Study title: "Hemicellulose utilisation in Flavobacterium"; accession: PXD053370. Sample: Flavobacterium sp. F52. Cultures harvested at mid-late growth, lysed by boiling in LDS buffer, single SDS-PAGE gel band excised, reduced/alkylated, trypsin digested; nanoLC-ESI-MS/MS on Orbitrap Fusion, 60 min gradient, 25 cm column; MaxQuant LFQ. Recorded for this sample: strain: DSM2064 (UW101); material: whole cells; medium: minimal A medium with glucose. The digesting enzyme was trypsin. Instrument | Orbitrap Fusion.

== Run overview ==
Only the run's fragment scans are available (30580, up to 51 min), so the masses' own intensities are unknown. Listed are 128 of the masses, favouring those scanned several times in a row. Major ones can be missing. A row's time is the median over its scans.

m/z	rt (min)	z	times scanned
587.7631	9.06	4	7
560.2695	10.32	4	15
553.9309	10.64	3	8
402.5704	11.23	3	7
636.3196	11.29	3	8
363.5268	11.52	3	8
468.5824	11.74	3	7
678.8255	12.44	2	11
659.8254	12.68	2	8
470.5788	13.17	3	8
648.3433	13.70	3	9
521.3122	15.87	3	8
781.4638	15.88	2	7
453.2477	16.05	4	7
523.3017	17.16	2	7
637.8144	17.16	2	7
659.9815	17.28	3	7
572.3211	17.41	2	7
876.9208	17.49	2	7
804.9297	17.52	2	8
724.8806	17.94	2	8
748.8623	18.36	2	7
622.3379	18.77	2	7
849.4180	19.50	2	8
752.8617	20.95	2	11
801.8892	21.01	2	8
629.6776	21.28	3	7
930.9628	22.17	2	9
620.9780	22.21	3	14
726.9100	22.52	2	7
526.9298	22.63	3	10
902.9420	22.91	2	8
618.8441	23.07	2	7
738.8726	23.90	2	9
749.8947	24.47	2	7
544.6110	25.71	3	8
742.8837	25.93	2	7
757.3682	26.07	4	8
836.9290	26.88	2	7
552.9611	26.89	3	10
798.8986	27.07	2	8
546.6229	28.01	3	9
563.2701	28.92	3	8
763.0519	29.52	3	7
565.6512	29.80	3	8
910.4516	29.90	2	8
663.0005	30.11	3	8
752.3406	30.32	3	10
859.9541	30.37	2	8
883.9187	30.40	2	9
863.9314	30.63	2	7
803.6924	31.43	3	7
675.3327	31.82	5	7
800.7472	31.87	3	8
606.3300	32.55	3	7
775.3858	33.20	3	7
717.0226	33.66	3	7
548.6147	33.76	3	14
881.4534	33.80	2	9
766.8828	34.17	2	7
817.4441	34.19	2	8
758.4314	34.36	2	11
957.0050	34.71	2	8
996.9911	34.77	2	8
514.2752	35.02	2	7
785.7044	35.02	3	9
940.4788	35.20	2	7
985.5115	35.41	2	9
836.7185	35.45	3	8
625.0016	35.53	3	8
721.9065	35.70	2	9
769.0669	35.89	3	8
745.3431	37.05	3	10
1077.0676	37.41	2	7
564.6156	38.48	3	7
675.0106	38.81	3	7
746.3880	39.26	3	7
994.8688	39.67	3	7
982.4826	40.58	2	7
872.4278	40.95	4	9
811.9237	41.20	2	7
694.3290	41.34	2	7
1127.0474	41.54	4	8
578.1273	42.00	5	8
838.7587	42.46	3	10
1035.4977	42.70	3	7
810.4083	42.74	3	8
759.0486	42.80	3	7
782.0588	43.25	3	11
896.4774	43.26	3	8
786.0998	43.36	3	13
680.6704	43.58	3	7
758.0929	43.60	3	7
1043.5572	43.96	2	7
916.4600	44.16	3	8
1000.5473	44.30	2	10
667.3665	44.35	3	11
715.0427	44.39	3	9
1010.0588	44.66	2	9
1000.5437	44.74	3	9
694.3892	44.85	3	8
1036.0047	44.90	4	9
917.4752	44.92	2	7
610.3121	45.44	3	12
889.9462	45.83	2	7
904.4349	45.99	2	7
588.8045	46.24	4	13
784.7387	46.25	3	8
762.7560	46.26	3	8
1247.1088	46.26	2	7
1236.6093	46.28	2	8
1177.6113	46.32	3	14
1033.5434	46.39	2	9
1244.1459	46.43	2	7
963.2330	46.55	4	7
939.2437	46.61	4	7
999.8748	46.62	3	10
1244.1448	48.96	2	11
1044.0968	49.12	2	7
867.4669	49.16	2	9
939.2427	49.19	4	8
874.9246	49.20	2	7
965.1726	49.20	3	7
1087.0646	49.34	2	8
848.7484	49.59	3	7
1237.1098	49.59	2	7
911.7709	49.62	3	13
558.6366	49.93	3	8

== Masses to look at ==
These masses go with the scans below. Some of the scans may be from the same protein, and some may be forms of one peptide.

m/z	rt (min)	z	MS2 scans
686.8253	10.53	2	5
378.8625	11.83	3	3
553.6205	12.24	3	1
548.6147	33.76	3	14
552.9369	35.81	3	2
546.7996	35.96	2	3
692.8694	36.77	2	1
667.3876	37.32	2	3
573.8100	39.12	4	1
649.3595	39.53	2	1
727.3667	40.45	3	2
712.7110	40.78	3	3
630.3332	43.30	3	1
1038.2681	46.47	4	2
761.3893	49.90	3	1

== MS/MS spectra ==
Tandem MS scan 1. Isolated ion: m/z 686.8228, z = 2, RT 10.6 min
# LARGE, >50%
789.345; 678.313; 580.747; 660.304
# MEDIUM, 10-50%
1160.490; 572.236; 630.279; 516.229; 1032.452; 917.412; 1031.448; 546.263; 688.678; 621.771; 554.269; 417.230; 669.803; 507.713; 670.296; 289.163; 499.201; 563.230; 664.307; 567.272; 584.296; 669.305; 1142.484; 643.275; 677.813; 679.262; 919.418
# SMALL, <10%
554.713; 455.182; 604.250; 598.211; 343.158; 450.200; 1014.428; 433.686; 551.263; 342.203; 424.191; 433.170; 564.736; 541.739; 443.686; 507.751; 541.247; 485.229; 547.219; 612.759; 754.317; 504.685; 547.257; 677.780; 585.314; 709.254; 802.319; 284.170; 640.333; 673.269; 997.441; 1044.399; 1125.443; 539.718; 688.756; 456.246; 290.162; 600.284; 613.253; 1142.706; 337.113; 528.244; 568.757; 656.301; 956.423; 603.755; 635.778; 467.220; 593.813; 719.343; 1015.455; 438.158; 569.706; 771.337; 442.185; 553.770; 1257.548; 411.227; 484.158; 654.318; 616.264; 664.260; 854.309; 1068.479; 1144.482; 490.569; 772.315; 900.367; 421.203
Proposed sequence: IVENQENEQNR
Confidence: 0.99
Alternative assignments: none
Protein: Oxygen sensor histidine kinase NreB (degS_2, A0AAC9D3X5, Flavobacterium anhuiense)
Marked peaks: 289.163 [y(2)] | 342.203 [b(3)] | 343.158 [internal VEN] | 450.200 [y(7)-18^2] | 456.246 [b(4)] | 507.713 [y(8)-17^2] | 516.229 [y(8)^2] | 528.244 [y(4)-18] | 546.263 [y(4)] | 567.272 [b(5)-17] | 572.236 [y(9)-17^2] | 580.747 [y(9)^2] | 584.296 [b(5)] | 621.771 [y(10)-17^2] | 630.279 [y(10)^2] | 643.275 [y(5)-17] | 660.304 [y(5)] | 677.813 [precursor-18^2] | 678.313 [precursor-17^2] | 771.337 [y(6)-18] | 772.315 [y(6)-17] | 789.345 [y(6)] | 900.367 [y(7)-17] | 917.412 [y(7)] | 956.423 [b(8)] | 1014.428 [y(8)-17] | 1031.448 [y(8)] | 1032.452 [y(8) M+1] | 1142.484 [y(9)-18] | 1160.490 [y(9)]

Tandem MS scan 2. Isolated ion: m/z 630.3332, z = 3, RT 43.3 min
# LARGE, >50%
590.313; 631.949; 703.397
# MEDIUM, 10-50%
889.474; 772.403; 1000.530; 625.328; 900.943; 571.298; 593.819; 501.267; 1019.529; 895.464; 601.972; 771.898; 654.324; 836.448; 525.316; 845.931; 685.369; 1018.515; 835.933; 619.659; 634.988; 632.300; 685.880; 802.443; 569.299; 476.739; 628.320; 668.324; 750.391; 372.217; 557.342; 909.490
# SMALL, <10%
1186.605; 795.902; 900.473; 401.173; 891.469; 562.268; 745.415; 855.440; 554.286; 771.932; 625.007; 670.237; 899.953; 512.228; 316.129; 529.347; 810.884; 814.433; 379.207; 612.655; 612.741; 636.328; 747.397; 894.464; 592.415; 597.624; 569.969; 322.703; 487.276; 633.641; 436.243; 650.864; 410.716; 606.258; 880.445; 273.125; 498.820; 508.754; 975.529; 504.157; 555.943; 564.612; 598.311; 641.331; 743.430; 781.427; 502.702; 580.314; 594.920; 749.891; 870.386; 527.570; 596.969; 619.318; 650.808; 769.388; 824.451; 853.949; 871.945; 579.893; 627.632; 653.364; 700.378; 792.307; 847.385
Proposed sequence: AFKPLWQEWISEINK
Confidence: 0.99
Alternative assignments: none
Marked peaks: 372.217 [b(6)^2] | 436.243 [b(7)^2] | 525.316 [internal KPLW] | 529.347 [a(5)] | 557.342 [b(5)] | 590.313 [y(5)] | 654.324 [internal PLWQE] | 703.397 [y(6)] | 743.430 [b(6)] | 771.898 [y(12)^2] | 871.945 [b(14)^2] | 889.474 [y(7)] | 900.473 [y(14)-18^2] | 909.490 [y(14)^2] | 1000.530 [b(8)] | 1018.515 [y(8)] | 1186.605 [b(9)]

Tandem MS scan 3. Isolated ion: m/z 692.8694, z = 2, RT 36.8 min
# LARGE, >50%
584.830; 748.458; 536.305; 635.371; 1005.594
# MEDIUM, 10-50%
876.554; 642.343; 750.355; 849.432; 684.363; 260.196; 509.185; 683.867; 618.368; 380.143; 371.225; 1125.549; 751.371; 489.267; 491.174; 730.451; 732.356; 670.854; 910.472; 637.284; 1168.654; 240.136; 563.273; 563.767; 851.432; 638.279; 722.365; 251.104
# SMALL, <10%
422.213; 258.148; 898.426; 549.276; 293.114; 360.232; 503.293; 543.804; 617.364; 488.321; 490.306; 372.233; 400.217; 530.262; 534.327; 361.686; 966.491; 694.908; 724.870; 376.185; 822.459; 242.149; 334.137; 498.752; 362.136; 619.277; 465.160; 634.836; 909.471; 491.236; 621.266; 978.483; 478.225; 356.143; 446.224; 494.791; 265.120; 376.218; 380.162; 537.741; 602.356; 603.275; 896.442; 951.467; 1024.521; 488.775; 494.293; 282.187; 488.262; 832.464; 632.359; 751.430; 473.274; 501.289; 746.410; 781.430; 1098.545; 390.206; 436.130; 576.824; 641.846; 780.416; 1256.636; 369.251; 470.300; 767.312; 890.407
Proposed sequence: TDYEKLVFEIK
Confidence: 0.99
Alternative assignments: none
Protein: DNA-directed RNA polymerase subunit alpha (rpoA, A0ABY0LZM3, Flavobacterium anhuiense)
Marked peaks: 260.196 [y(2)] | 293.114 [internal YE] | 362.136 [b(3)-18] | 371.225 [y(3)-18] | 376.185 [internal VFE] | 380.143 [b(3)] | 488.321 [internal KLVF] | 489.267 [internal LVFE] | 491.174 [b(4)-18] | 494.293 [y(8)-18^2] | 494.791 [y(8)-17^2] | 498.752 [b(8)^2] | 503.293 [y(8)^2] | 509.185 [b(4)] | 536.305 [y(4)] | 563.273 [b(9)^2] | 584.830 [y(9)^2] | 617.364 [y(5)-18] | 619.277 [b(5)-18] | 635.371 [y(5)] | 637.284 [b(5)] | 642.343 [y(10)^2] | 683.867 [precursor-18^2] | 684.363 [precursor-17^2] | 722.365 [a(6)] | 730.451 [y(6)-18] | 732.356 [b(6)-18] | 748.458 [y(6)] | 750.355 [b(6)] | 849.432 [b(7)] | 876.554 [y(7)] | 978.483 [b(8)-18] | 1005.594 [y(8)] | 1125.549 [b(9)] | 1168.654 [y(9)]

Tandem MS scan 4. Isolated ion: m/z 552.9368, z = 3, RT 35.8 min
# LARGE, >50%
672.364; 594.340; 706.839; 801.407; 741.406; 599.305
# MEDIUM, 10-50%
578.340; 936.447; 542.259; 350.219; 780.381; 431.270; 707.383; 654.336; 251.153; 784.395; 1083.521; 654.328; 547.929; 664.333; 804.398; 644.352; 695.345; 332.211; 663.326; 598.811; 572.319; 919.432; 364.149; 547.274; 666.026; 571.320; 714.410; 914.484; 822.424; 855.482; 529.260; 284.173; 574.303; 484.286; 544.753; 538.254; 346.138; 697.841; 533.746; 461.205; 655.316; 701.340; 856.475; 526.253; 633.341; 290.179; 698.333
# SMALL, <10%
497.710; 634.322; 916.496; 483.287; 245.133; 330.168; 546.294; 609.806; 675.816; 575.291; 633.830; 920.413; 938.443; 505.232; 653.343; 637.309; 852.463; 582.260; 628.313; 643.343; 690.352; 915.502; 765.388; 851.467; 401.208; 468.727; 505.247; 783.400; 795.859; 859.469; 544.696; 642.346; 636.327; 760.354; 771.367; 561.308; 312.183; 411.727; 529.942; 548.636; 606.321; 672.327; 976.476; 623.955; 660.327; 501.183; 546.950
Proposed sequence: PFSELFDNEFKQR
Confidence: 0.99
Alternative assignments: none
Marked peaks: 245.133 [b(2)] | 330.168 [internal SEL] | 346.138 [internal FSE-18] | 364.149 [internal FSE] | 431.270 [y(3)] | 461.205 [b(4)] | 468.727 [y(7)^2] | 505.232 [internal ELFD] | 533.746 [y(8)-17^2] | 542.259 [y(8)^2] | 561.308 [y(4)-17] | 578.340 [y(4)] | 598.811 [y(9)^2] | 654.328 [y(10)-18^2] | 663.326 [y(10)^2] | 690.352 [y(5)-17] | 697.841 [y(11)-18^2] | 698.333 [y(11)-17^2] | 706.839 [y(11)^2] | 707.383 [y(5)] | 771.367 [y(12)-18^2] | 780.381 [y(12)^2] | 804.398 [y(6)-17] | 919.432 [y(7)-17] | 936.447 [y(7)] | 1083.521 [y(8)]
Probably co-isolated: HLVPFFIETSSLHK/3 at m/z 552.30, with 284.173 [y(2)] | 350.219 [b(3)] | 484.286 [y(4)] | 571.320 [y(5)] | 594.340 [b(5)] | 672.364 [y(6)] | 741.406 [b(6)] | 801.407 [y(7)]

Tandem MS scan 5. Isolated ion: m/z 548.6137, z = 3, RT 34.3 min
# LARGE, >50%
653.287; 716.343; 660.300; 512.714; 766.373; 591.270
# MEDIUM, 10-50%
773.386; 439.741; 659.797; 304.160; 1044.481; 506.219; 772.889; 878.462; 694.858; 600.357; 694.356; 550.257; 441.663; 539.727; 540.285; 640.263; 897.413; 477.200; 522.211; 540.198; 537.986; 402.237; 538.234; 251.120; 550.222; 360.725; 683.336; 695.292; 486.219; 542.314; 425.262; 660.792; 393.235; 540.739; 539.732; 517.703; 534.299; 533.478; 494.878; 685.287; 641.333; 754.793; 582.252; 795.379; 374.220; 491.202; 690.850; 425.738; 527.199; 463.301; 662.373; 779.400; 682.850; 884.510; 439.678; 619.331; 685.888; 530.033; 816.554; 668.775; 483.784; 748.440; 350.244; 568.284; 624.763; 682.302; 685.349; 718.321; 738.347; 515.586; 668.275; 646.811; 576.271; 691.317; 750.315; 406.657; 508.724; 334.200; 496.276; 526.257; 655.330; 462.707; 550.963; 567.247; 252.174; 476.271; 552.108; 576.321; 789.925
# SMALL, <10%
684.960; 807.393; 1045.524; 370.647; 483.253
Proposed sequence: VLIHHFMLFSDER
Confidence: 0.99
Alternative assignments: none
Protein: DNA-directed RNA polymerase subunit alpha (rpoA, A0ABY0LZM3, Flavobacterium anhuiense)
Marked peaks: 304.160 [y(2)] | 374.220 [b(6)^2] | 439.741 [b(7)^2] | 463.301 [b(4)] | 496.276 [b(8)^2] | 506.219 [y(4)] | 591.270 [y(9)^2] | 600.357 [b(5)] | 653.287 [y(5)] | 659.797 [y(10)^2] | 716.343 [y(11)^2] | 766.373 [y(6)] | 772.889 [y(12)^2] | 773.386 [y(12)^2 M+1] | 878.462 [b(7)] | 897.413 [y(7)] | 1044.481 [y(8)]

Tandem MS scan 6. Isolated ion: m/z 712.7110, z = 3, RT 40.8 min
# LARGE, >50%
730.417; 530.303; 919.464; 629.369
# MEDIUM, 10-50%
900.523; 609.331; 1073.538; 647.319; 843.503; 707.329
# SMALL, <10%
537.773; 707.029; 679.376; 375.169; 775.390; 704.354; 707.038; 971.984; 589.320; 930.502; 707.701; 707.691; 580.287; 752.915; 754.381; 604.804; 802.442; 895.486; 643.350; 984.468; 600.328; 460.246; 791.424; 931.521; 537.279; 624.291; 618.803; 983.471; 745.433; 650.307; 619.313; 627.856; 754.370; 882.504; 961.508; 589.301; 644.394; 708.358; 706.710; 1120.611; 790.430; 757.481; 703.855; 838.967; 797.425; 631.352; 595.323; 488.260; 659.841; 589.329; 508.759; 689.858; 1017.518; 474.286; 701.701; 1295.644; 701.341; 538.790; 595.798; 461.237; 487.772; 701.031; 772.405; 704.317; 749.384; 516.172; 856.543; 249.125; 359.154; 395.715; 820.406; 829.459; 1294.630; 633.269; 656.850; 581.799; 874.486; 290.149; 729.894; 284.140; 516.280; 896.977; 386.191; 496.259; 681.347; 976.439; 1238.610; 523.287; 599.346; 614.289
Proposed sequence: FEFRPLEPGYGLTVGNALR
Confidence: 0.99
Alternative assignments: none
Protein: DNA-directed RNA polymerase subunit alpha (rpoA, A0ABY0LZM3, Flavobacterium anhuiense)
Marked peaks: 249.125 [a(2)] | 395.715 [b(6)^2] | 508.759 [b(8)^2] | 523.287 [y(10)-18^2] | 530.303 [y(5)] | 537.279 [b(9)^2] | 580.287 [b(4)] | 600.328 [y(12)-18^2] | 609.331 [y(12)^2] | 618.803 [b(10)^2] | 629.369 [y(6)] | 647.319 [b(11)^2] | 703.855 [b(12)^2] | 706.710 [precursor-18^3] | 707.038 [precursor-17^3] | 730.417 [y(7)] | 754.381 [b(13)^2] | 772.405 [b(6)-18] | 790.430 [b(6)] | 843.503 [y(8)] | 882.504 [y(9)-18] | 900.523 [y(9)] | 919.464 [b(7)] | 930.502 [y(17)^2] | 1073.538 [b(9)] | 1120.611 [y(11)]

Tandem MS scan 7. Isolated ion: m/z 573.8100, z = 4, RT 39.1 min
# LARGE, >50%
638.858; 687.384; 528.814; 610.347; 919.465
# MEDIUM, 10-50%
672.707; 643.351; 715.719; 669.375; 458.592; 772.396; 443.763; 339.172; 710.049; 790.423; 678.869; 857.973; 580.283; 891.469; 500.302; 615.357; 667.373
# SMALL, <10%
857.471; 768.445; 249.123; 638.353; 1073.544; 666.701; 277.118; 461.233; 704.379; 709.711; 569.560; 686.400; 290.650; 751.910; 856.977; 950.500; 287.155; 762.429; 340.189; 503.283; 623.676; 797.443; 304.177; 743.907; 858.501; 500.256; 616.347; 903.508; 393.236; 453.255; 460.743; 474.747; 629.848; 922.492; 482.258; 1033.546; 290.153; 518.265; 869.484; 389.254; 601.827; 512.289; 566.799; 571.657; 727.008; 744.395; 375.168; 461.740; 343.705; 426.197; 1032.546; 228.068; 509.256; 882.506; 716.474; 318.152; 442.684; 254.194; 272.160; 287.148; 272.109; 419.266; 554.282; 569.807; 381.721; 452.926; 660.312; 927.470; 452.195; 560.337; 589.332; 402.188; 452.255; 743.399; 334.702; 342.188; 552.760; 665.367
Against scan 6, this peptide measures about 156.10 Da heavier. Recurring here: that scan's b(4), b(6), b(7) and b(9). Moved by the same mass, divided by the ion's charge: that scan's y(5) to 686.400 (y(6) here), y(12)^2 to 687.384 (y(13)^2 here).
Proposed sequence: FEFRPLEPGYGLTVGNALRR
Confidence: 0.99
Alternative assignments: none
Protein: DNA-directed RNA polymerase subunit alpha (rpoA, A0ABY0LZM3, Flavobacterium anhuiense)
Marked peaks: 249.123 [a(2)] | 272.160 [internal GLT] | 277.118 [b(2)] | 290.650 [b(4)^2] | 304.177 [internal FR] | 339.172 [b(5)^2] | 343.705 [y(6)^2] | 375.168 [internal PGYG] | 393.236 [y(7)^2] | 443.763 [y(8)^2] | 458.592 [y(13)^3] | 500.256 [b(8)-17^2] | 500.302 [y(9)^2] | 528.814 [y(10)^2] | 569.560 [precursor-17^4] | 569.807 [precursor-17^4 M+1] | 571.657 [y(16)^3] | 580.283 [b(4)] | 601.827 [y(11)-17^2] | 610.347 [y(11)^2] | 623.676 [y(17)^3] | 629.848 [y(12)-18^2] | 638.858 [y(12)^2] | 660.312 [b(5)-17] | 669.375 [y(6)-17] | 672.707 [y(18)^3] | 678.869 [y(13)-17^2] | 686.400 [y(6)] | 687.384 [y(13)^2] | 715.719 [y(19)^3] | 743.399 [y(14)-17^2] | 743.907 [y(14)-17^2 M+1] | 751.910 [y(14)^2] | 762.429 [a(6)] | 768.445 [y(7)-17] | 790.423 [b(6)] | 856.977 [y(16)^2] | 869.484 [y(8)-17] | 891.469 [a(7)] | 919.465 [b(7)] | 1073.544 [b(9)]

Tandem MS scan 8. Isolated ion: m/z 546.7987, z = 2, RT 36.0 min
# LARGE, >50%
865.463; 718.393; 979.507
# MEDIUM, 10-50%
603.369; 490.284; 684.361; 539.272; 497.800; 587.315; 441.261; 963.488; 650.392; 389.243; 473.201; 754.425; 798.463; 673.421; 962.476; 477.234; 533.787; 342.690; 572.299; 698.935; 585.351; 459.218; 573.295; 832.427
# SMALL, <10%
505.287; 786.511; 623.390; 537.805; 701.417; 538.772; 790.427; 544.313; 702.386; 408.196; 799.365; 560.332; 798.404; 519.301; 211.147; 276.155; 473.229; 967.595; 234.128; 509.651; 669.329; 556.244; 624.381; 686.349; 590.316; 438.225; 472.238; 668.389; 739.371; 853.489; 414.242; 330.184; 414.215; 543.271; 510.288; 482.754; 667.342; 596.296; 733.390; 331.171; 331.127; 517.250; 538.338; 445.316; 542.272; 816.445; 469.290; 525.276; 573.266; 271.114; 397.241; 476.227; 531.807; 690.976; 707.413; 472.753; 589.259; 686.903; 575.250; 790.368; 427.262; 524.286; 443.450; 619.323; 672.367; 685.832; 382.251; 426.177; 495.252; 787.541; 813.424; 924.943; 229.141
Proposed sequence: LNFDLTIEK
Confidence: 0.99
Alternative assignments: none
Protein: DNA-directed RNA polymerase subunit alpha (rpoA, A0ABY0LZM3, Flavobacterium anhuiense)
Marked peaks: 276.155 [y(2)] | 389.243 [y(3)] | 473.201 [b(4)-17] | 477.234 [internal FDLT] | 490.284 [y(4)] | 585.351 [y(5)-18] | 603.369 [y(5)] | 686.349 [b(6)-18] | 718.393 [y(6)] | 865.463 [y(7)] | 962.476 [y(8)-17] | 963.488 [y(8)-17 M+1] | 979.507 [y(8)]

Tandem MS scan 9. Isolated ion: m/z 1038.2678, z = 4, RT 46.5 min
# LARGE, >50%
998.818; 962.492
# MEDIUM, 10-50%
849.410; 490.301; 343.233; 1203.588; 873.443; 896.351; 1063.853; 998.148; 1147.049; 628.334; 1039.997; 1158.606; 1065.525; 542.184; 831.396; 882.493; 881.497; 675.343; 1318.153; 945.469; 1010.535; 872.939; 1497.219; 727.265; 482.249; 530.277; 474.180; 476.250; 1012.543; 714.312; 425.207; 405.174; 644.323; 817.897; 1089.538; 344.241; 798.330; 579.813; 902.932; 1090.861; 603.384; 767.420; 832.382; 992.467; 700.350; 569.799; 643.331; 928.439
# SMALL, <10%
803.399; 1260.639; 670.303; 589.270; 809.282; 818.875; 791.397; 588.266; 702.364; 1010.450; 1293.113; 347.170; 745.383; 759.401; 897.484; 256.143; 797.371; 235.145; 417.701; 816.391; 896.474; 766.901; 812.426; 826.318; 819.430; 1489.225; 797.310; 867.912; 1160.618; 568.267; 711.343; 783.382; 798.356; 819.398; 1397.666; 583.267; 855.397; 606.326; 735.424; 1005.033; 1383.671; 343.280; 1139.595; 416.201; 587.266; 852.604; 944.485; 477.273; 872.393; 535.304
Proposed sequence: not identified
A peptide near this m/z would explain some peaks: YVGGVSANTLPVPMMNIINGGSHSDAPIAFQEFMIFPVK/4 at m/z 1038.02, with 343.233 [y(3)] | 476.250 [b(5)] | 490.301 [y(4)] | 603.384 [y(5)] | 849.410 [b(9)] | 881.497 [y(7)] | 962.492 [b(10)] | 1010.535 [y(8)]

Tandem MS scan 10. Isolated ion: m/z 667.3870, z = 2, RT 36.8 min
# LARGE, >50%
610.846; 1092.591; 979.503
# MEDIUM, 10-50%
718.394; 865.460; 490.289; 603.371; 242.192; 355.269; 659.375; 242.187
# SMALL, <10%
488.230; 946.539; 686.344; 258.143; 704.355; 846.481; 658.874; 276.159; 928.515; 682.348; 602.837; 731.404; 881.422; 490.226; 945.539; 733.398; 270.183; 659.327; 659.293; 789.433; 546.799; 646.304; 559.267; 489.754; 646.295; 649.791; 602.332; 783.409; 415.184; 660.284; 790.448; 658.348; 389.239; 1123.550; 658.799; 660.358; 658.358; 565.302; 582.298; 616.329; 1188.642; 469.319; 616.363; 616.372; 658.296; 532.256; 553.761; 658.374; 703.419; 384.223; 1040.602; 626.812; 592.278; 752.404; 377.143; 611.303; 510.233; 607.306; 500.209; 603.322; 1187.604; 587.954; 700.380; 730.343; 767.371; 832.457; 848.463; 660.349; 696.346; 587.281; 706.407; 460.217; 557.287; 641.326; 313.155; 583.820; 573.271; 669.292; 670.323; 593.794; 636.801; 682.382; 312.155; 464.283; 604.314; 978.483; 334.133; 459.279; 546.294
Compared with scan 8, this peptide measures about 241.18 Da heavier. Shared peaks include that scan's y(2), y(3), y(4), y(5), y(6), y(7) and y(8).
Proposed sequence: IKLNFDLTIEK
Confidence: 0.99
Alternative assignments: none
Protein: DNA-directed RNA polymerase subunit alpha (rpoA, A0ABY0LZM3, Flavobacterium anhuiense)
Marked peaks: 242.187 [b(2)] | 258.143 [y(2)-18] | 276.159 [y(2)] | 355.269 [b(3)] | 377.143 [internal NFD] | 389.239 [y(3)] | 469.319 [b(4)] | 490.226 [internal LNFD] | 490.289 [y(4)] | 546.799 [y(9)^2] | 602.332 [y(10)-17^2] | 602.837 [y(10)-17^2 M+1] | 603.371 [y(5)] | 610.846 [y(10)^2] | 616.372 [b(5)] | 658.374 [precursor-18^2] | 658.874 [precursor-17^2] | 659.375 [precursor-17^2 M+1] | 700.380 [y(6)-18] | 718.394 [y(6)] | 731.404 [b(6)] | 865.460 [y(7)] | 928.515 [b(8)-17] | 945.539 [b(8)] | 979.503 [y(8)] | 1040.602 [b(9)-18] | 1092.591 [y(9)]

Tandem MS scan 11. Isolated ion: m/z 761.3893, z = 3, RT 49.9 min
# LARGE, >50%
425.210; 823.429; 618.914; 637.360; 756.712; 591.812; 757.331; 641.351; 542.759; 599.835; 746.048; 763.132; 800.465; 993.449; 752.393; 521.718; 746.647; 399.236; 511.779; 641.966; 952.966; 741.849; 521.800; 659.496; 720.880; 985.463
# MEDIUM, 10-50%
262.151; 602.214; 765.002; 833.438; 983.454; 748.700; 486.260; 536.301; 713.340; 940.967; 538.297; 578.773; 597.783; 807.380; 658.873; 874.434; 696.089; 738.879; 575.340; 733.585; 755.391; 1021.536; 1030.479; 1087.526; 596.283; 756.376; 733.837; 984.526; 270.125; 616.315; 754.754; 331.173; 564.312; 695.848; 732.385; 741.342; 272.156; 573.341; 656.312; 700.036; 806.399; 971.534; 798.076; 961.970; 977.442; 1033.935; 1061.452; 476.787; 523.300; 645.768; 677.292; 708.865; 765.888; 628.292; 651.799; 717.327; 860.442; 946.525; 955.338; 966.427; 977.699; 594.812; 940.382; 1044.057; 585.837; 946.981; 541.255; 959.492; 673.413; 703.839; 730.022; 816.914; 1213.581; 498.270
Proposed sequence: MKVTIVGAGNVGATC(+57.02)ADVISYR
Confidence: 0.99
Alternative assignments: none
Protein: Malate dehydrogenase (mdh, A0AAC9GGR4, Flavobacterium anhuiense)
Marked peaks: 425.210 [y(3)] | 538.297 [y(4)] | 542.759 [y(9)^2] | 564.312 [b(12)^2] | 573.341 [b(5)] | 597.783 [y(11)-18^2] | 599.835 [b(13)^2] | 637.360 [y(5)] | 641.351 [b(14)-18^2] | 656.312 [y(12)^2] | 713.340 [y(13)^2] | 741.849 [y(14)^2] | 752.393 [y(6)] | 755.391 [precursor-18^3] | 765.888 [b(16)^2] | 800.465 [b(8)] | 806.399 [y(7)-17] | 823.429 [y(7)] | 966.427 [y(8)-17] | 971.534 [b(10)] | 983.454 [y(8)]

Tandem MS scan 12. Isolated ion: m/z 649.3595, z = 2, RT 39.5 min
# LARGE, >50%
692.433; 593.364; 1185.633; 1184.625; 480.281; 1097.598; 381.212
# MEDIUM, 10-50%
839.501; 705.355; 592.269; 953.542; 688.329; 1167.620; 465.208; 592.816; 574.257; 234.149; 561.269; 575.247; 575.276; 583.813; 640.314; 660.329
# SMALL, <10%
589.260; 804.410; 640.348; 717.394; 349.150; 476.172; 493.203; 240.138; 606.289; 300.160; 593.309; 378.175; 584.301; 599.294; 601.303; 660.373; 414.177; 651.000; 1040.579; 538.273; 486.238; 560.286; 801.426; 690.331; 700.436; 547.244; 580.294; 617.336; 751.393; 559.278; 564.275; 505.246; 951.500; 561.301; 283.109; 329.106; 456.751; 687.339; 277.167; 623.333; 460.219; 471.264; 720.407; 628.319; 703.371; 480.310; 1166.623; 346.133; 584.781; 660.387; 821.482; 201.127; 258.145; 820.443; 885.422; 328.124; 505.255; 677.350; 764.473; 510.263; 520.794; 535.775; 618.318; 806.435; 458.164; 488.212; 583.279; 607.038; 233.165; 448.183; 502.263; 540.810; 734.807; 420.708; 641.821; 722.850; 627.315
Proposed sequence: ISGSNFVIVFSK
Confidence: 0.99
Alternative assignments: none
Marked peaks: 201.127 [b(2)] | 234.149 [y(2)] | 240.138 [b(3)-18] | 258.145 [b(3)] | 346.133 [internal SGSN] | 349.150 [internal SNF] | 381.212 [y(3)] | 480.281 [y(4)] | 520.794 [y(9)^2] | 583.813 [y(11)-18^2] | 584.301 [y(11)-17^2] | 589.260 [b(6)-17] | 592.816 [y(11)^2] | 593.364 [y(5)] | 606.289 [b(6)] | 640.348 [precursor-18^2] | 687.339 [b(7)-18] | 688.329 [b(7)-17] | 692.433 [y(6)] | 705.355 [b(7)] | 801.426 [b(8)-17] | 821.482 [y(7)-18] | 839.501 [y(7)] | 953.542 [y(8)] | 1040.579 [y(9)] | 1097.598 [y(10)] | 1166.623 [y(11)-18] | 1167.620 [y(11)-17] | 1184.625 [y(11)] | 1185.633 [y(11) M+1]

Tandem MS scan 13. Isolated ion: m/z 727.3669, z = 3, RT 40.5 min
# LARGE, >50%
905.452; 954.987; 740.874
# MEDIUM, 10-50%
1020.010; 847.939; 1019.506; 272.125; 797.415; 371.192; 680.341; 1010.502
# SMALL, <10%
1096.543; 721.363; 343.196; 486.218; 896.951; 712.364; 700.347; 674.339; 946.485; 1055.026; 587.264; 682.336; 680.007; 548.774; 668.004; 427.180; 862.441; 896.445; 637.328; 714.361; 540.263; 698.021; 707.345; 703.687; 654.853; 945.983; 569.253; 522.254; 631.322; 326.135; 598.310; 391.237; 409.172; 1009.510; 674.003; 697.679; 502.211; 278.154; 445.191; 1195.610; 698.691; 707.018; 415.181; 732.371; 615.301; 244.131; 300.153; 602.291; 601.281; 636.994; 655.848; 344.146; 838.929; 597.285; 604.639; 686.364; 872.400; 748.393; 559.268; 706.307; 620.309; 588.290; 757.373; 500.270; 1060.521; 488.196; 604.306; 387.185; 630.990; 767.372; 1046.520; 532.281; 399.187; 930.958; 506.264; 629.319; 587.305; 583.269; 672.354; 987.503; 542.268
Proposed sequence: AAEVDTLGDLVSFNKNDLMK
Confidence: 0.99
Alternative assignments: none
Protein: DNA-directed RNA polymerase subunit alpha (rpoA, A0ABY0LZM3, Flavobacterium anhuiense)
Marked peaks: 244.131 [a(3)] | 272.125 [b(3)] | 278.154 [y(2)] | 300.153 [internal AEV] | 326.135 [internal EVD-18] | 343.196 [a(4)] | 344.146 [internal EVD] | 371.192 [b(4)] | 387.185 [internal DTLG] | 391.237 [y(3)] | 415.181 [internal AEVD] | 445.191 [internal EVDT] | 486.218 [b(5)] | 506.264 [y(4)] | 540.263 [y(9)-17^2] | 548.774 [y(9)^2] | 559.268 [a(6)] | 569.253 [b(6)-18] | 587.264 [b(6)] | 598.310 [y(10)^2] | 602.291 [y(5)-18] | 620.309 [y(5)] | 636.994 [y(17)^3] | 654.853 [y(11)^2] | 672.354 [a(7)] | 680.007 [y(18)^3] | 680.341 [y(18)^3 M+1] | 682.336 [b(7)-18] | 700.347 [b(7)] | 703.687 [y(19)^3] | 712.364 [y(12)^2] | 721.363 [precursor-18^3] | 740.874 [y(13)^2] | 748.393 [y(6)] | 757.373 [b(8)] | 797.415 [y(14)^2] | 838.929 [y(15)-18^2] | 847.939 [y(15)^2] | 862.441 [y(7)] | 872.400 [b(9)] | 896.445 [y(16)-18^2] | 896.951 [y(16)-18^2 M+1] | 905.452 [y(16)^2] | 945.983 [y(17)-18^2] | 946.485 [y(17)-18^2 M+1] | 954.987 [y(17)^2] | 1009.510 [y(8)] | 1010.502 [y(18)-18^2] | 1019.506 [y(18)^2] | 1020.010 [y(18)^2 M+1] | 1046.520 [y(19)-17^2] | 1055.026 [y(19)^2] | 1096.543 [y(9)] | 1195.610 [y(10)]

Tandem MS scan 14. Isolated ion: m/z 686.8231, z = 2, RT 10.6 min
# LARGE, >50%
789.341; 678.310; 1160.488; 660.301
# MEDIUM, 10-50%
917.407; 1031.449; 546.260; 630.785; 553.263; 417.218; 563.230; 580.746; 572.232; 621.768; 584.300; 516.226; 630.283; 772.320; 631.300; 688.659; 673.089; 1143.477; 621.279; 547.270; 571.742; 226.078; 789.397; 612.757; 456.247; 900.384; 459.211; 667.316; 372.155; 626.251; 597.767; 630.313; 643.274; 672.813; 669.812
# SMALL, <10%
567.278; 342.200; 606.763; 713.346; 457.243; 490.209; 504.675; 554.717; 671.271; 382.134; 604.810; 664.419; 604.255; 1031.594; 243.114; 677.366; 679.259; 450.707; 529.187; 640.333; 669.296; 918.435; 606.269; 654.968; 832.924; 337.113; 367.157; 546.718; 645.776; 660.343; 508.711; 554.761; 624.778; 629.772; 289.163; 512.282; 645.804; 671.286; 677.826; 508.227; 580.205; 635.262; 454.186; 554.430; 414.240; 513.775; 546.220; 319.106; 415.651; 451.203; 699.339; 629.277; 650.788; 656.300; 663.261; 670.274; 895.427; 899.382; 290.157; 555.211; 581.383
Same precursor as scan 1 and at about the same time. Shared peaks include scan 1's y(5), y(6), y(7), y(8), y(8)^2, y(9), y(9)^2 and y(10)^2.
Proposed sequence: IVENQENEQNR
Confidence: 0.99
Alternative assignments: none
Protein: Oxygen sensor histidine kinase NreB (degS_2, A0AAC9D3X5, Flavobacterium anhuiense)
Marked peaks: 289.163 [y(2)] | 342.200 [b(3)] | 417.218 [y(3)] | 456.247 [b(4)] | 459.211 [y(7)^2] | 516.226 [y(8)^2] | 546.260 [y(4)] | 567.278 [b(5)-17] | 571.742 [y(9)-18^2] | 572.232 [y(9)-17^2] | 580.746 [y(9)^2] | 584.300 [b(5)] | 621.279 [y(10)-18^2] | 621.768 [y(10)-17^2] | 630.283 [y(10)^2] | 643.274 [y(5)-17] | 660.301 [y(5)] | 677.826 [precursor-18^2] | 678.310 [precursor-17^2] | 713.346 [b(6)] | 772.320 [y(6)-17] | 789.341 [y(6)] | 899.382 [y(7)-18] | 900.384 [y(7)-17] | 917.407 [y(7)] | 1031.449 [y(8)] | 1143.477 [y(9)-17] | 1160.488 [y(9)]

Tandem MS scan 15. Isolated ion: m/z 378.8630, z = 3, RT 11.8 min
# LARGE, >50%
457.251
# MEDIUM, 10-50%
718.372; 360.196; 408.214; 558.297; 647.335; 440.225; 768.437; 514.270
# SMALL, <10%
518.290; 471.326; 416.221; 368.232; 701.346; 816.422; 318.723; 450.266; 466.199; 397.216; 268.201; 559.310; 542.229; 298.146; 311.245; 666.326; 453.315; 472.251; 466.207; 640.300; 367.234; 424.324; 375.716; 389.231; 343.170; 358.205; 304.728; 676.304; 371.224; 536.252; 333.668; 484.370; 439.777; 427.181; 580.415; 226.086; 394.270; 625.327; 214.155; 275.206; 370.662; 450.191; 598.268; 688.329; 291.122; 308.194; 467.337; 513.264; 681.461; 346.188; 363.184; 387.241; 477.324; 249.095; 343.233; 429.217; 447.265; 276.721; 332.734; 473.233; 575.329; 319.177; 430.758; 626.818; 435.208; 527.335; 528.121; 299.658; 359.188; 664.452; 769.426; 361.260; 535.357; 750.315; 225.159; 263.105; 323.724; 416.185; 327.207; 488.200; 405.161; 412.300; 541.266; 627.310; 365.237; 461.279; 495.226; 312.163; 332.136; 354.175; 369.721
Proposed sequence: GYVPAEENKK
Confidence: 0.98
Alternative assignments: none
Protein: DNA-directed RNA polymerase subunit alpha (rpoA, A0ABY0LZM3, Flavobacterium anhuiense)
Marked peaks: 275.206 [y(2)] | 408.214 [y(7)^2] | 518.290 [y(4)] | 647.335 [y(5)] | 701.346 [y(6)-17] | 718.372 [y(6)]

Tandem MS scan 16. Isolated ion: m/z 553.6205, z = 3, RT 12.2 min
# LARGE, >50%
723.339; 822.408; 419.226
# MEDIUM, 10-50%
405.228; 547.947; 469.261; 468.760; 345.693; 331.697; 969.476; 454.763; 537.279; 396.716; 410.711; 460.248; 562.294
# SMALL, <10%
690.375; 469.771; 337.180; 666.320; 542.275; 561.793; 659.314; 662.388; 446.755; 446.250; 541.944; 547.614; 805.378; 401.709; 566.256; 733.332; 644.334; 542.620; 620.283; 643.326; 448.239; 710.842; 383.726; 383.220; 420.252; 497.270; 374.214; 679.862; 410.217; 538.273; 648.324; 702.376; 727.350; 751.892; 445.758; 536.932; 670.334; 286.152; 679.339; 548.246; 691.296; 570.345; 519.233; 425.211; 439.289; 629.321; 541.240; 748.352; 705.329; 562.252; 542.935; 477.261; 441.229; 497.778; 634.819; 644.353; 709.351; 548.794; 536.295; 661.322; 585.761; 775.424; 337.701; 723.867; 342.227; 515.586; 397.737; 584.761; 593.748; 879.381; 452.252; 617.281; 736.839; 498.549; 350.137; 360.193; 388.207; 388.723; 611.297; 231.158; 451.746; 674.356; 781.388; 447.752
Proposed sequence: GRKPNHFVGEYAQR
Confidence: 0.99
Alternative assignments: none
Marked peaks: 286.152 [y(2)-17] | 337.180 [b(6)-17^2] | 342.227 [b(3)] | 345.693 [b(6)^2] | 374.214 [y(3)] | 410.217 [b(7)-18^2] | 410.711 [b(7)-17^2] | 419.226 [b(7)^2] | 460.248 [b(8)-17^2] | 468.760 [b(8)^2] | 469.261 [b(8)^2 M+1] | 497.270 [b(9)^2] | 536.295 [b(5)-17] | 537.279 [y(4)] | 547.614 [precursor-18^3] | 547.947 [precursor-17^3] | 561.793 [b(10)^2] | 634.819 [b(11)-17^2] | 643.326 [b(11)^2] | 659.314 [y(11)^2] | 666.320 [y(5)] | 670.334 [b(12)-17^2] | 690.375 [b(6)] | 705.329 [y(6)-18] | 723.339 [y(6)] | 805.378 [y(7)-17] | 822.408 [y(7)] | 969.476 [y(8)]

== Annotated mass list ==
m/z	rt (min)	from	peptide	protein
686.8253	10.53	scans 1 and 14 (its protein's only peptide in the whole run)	IVENQENEQNR	Oxygen sensor histidine kinase NreB (A0AAC9D3X5) (rests on one peptide)
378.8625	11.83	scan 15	GYVPAEENKK	rpoA
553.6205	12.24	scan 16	GRKPNHFVGEYAQR	-
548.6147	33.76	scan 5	VLIHHFMLFSDER	rpoA
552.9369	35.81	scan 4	PFSELFDNEFKQR	-
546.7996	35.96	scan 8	LNFDLTIEK	rpoA
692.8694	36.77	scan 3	TDYEKLVFEIK	rpoA
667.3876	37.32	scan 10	IKLNFDLTIEK	rpoA
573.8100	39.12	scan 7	FEFRPLEPGYGLTVGNALRR	rpoA
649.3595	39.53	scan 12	ISGSNFVIVFSK	-
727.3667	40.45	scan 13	AAEVDTLGDLVSFNKNDLMK	rpoA
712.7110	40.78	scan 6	FEFRPLEPGYGLTVGNALR	rpoA
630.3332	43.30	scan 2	AFKPLWQEWISEINK	-
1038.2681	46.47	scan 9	not assigned	-
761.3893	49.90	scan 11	MKVTIVGAGNVGATC(+57.02)ADVISYR	mdh

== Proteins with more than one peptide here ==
- Scans 3, 5, 6, 7, 8, 10, 13 and 15: 8 peptides of DNA-directed RNA polymerase subunit alpha (rpoA, A0ABY0LZM3, Flavobacterium anhuiense). These scans cover residues 24-43, 138-148, 151-160, 193-203, 220-232 and 276-295 of its 330 residues.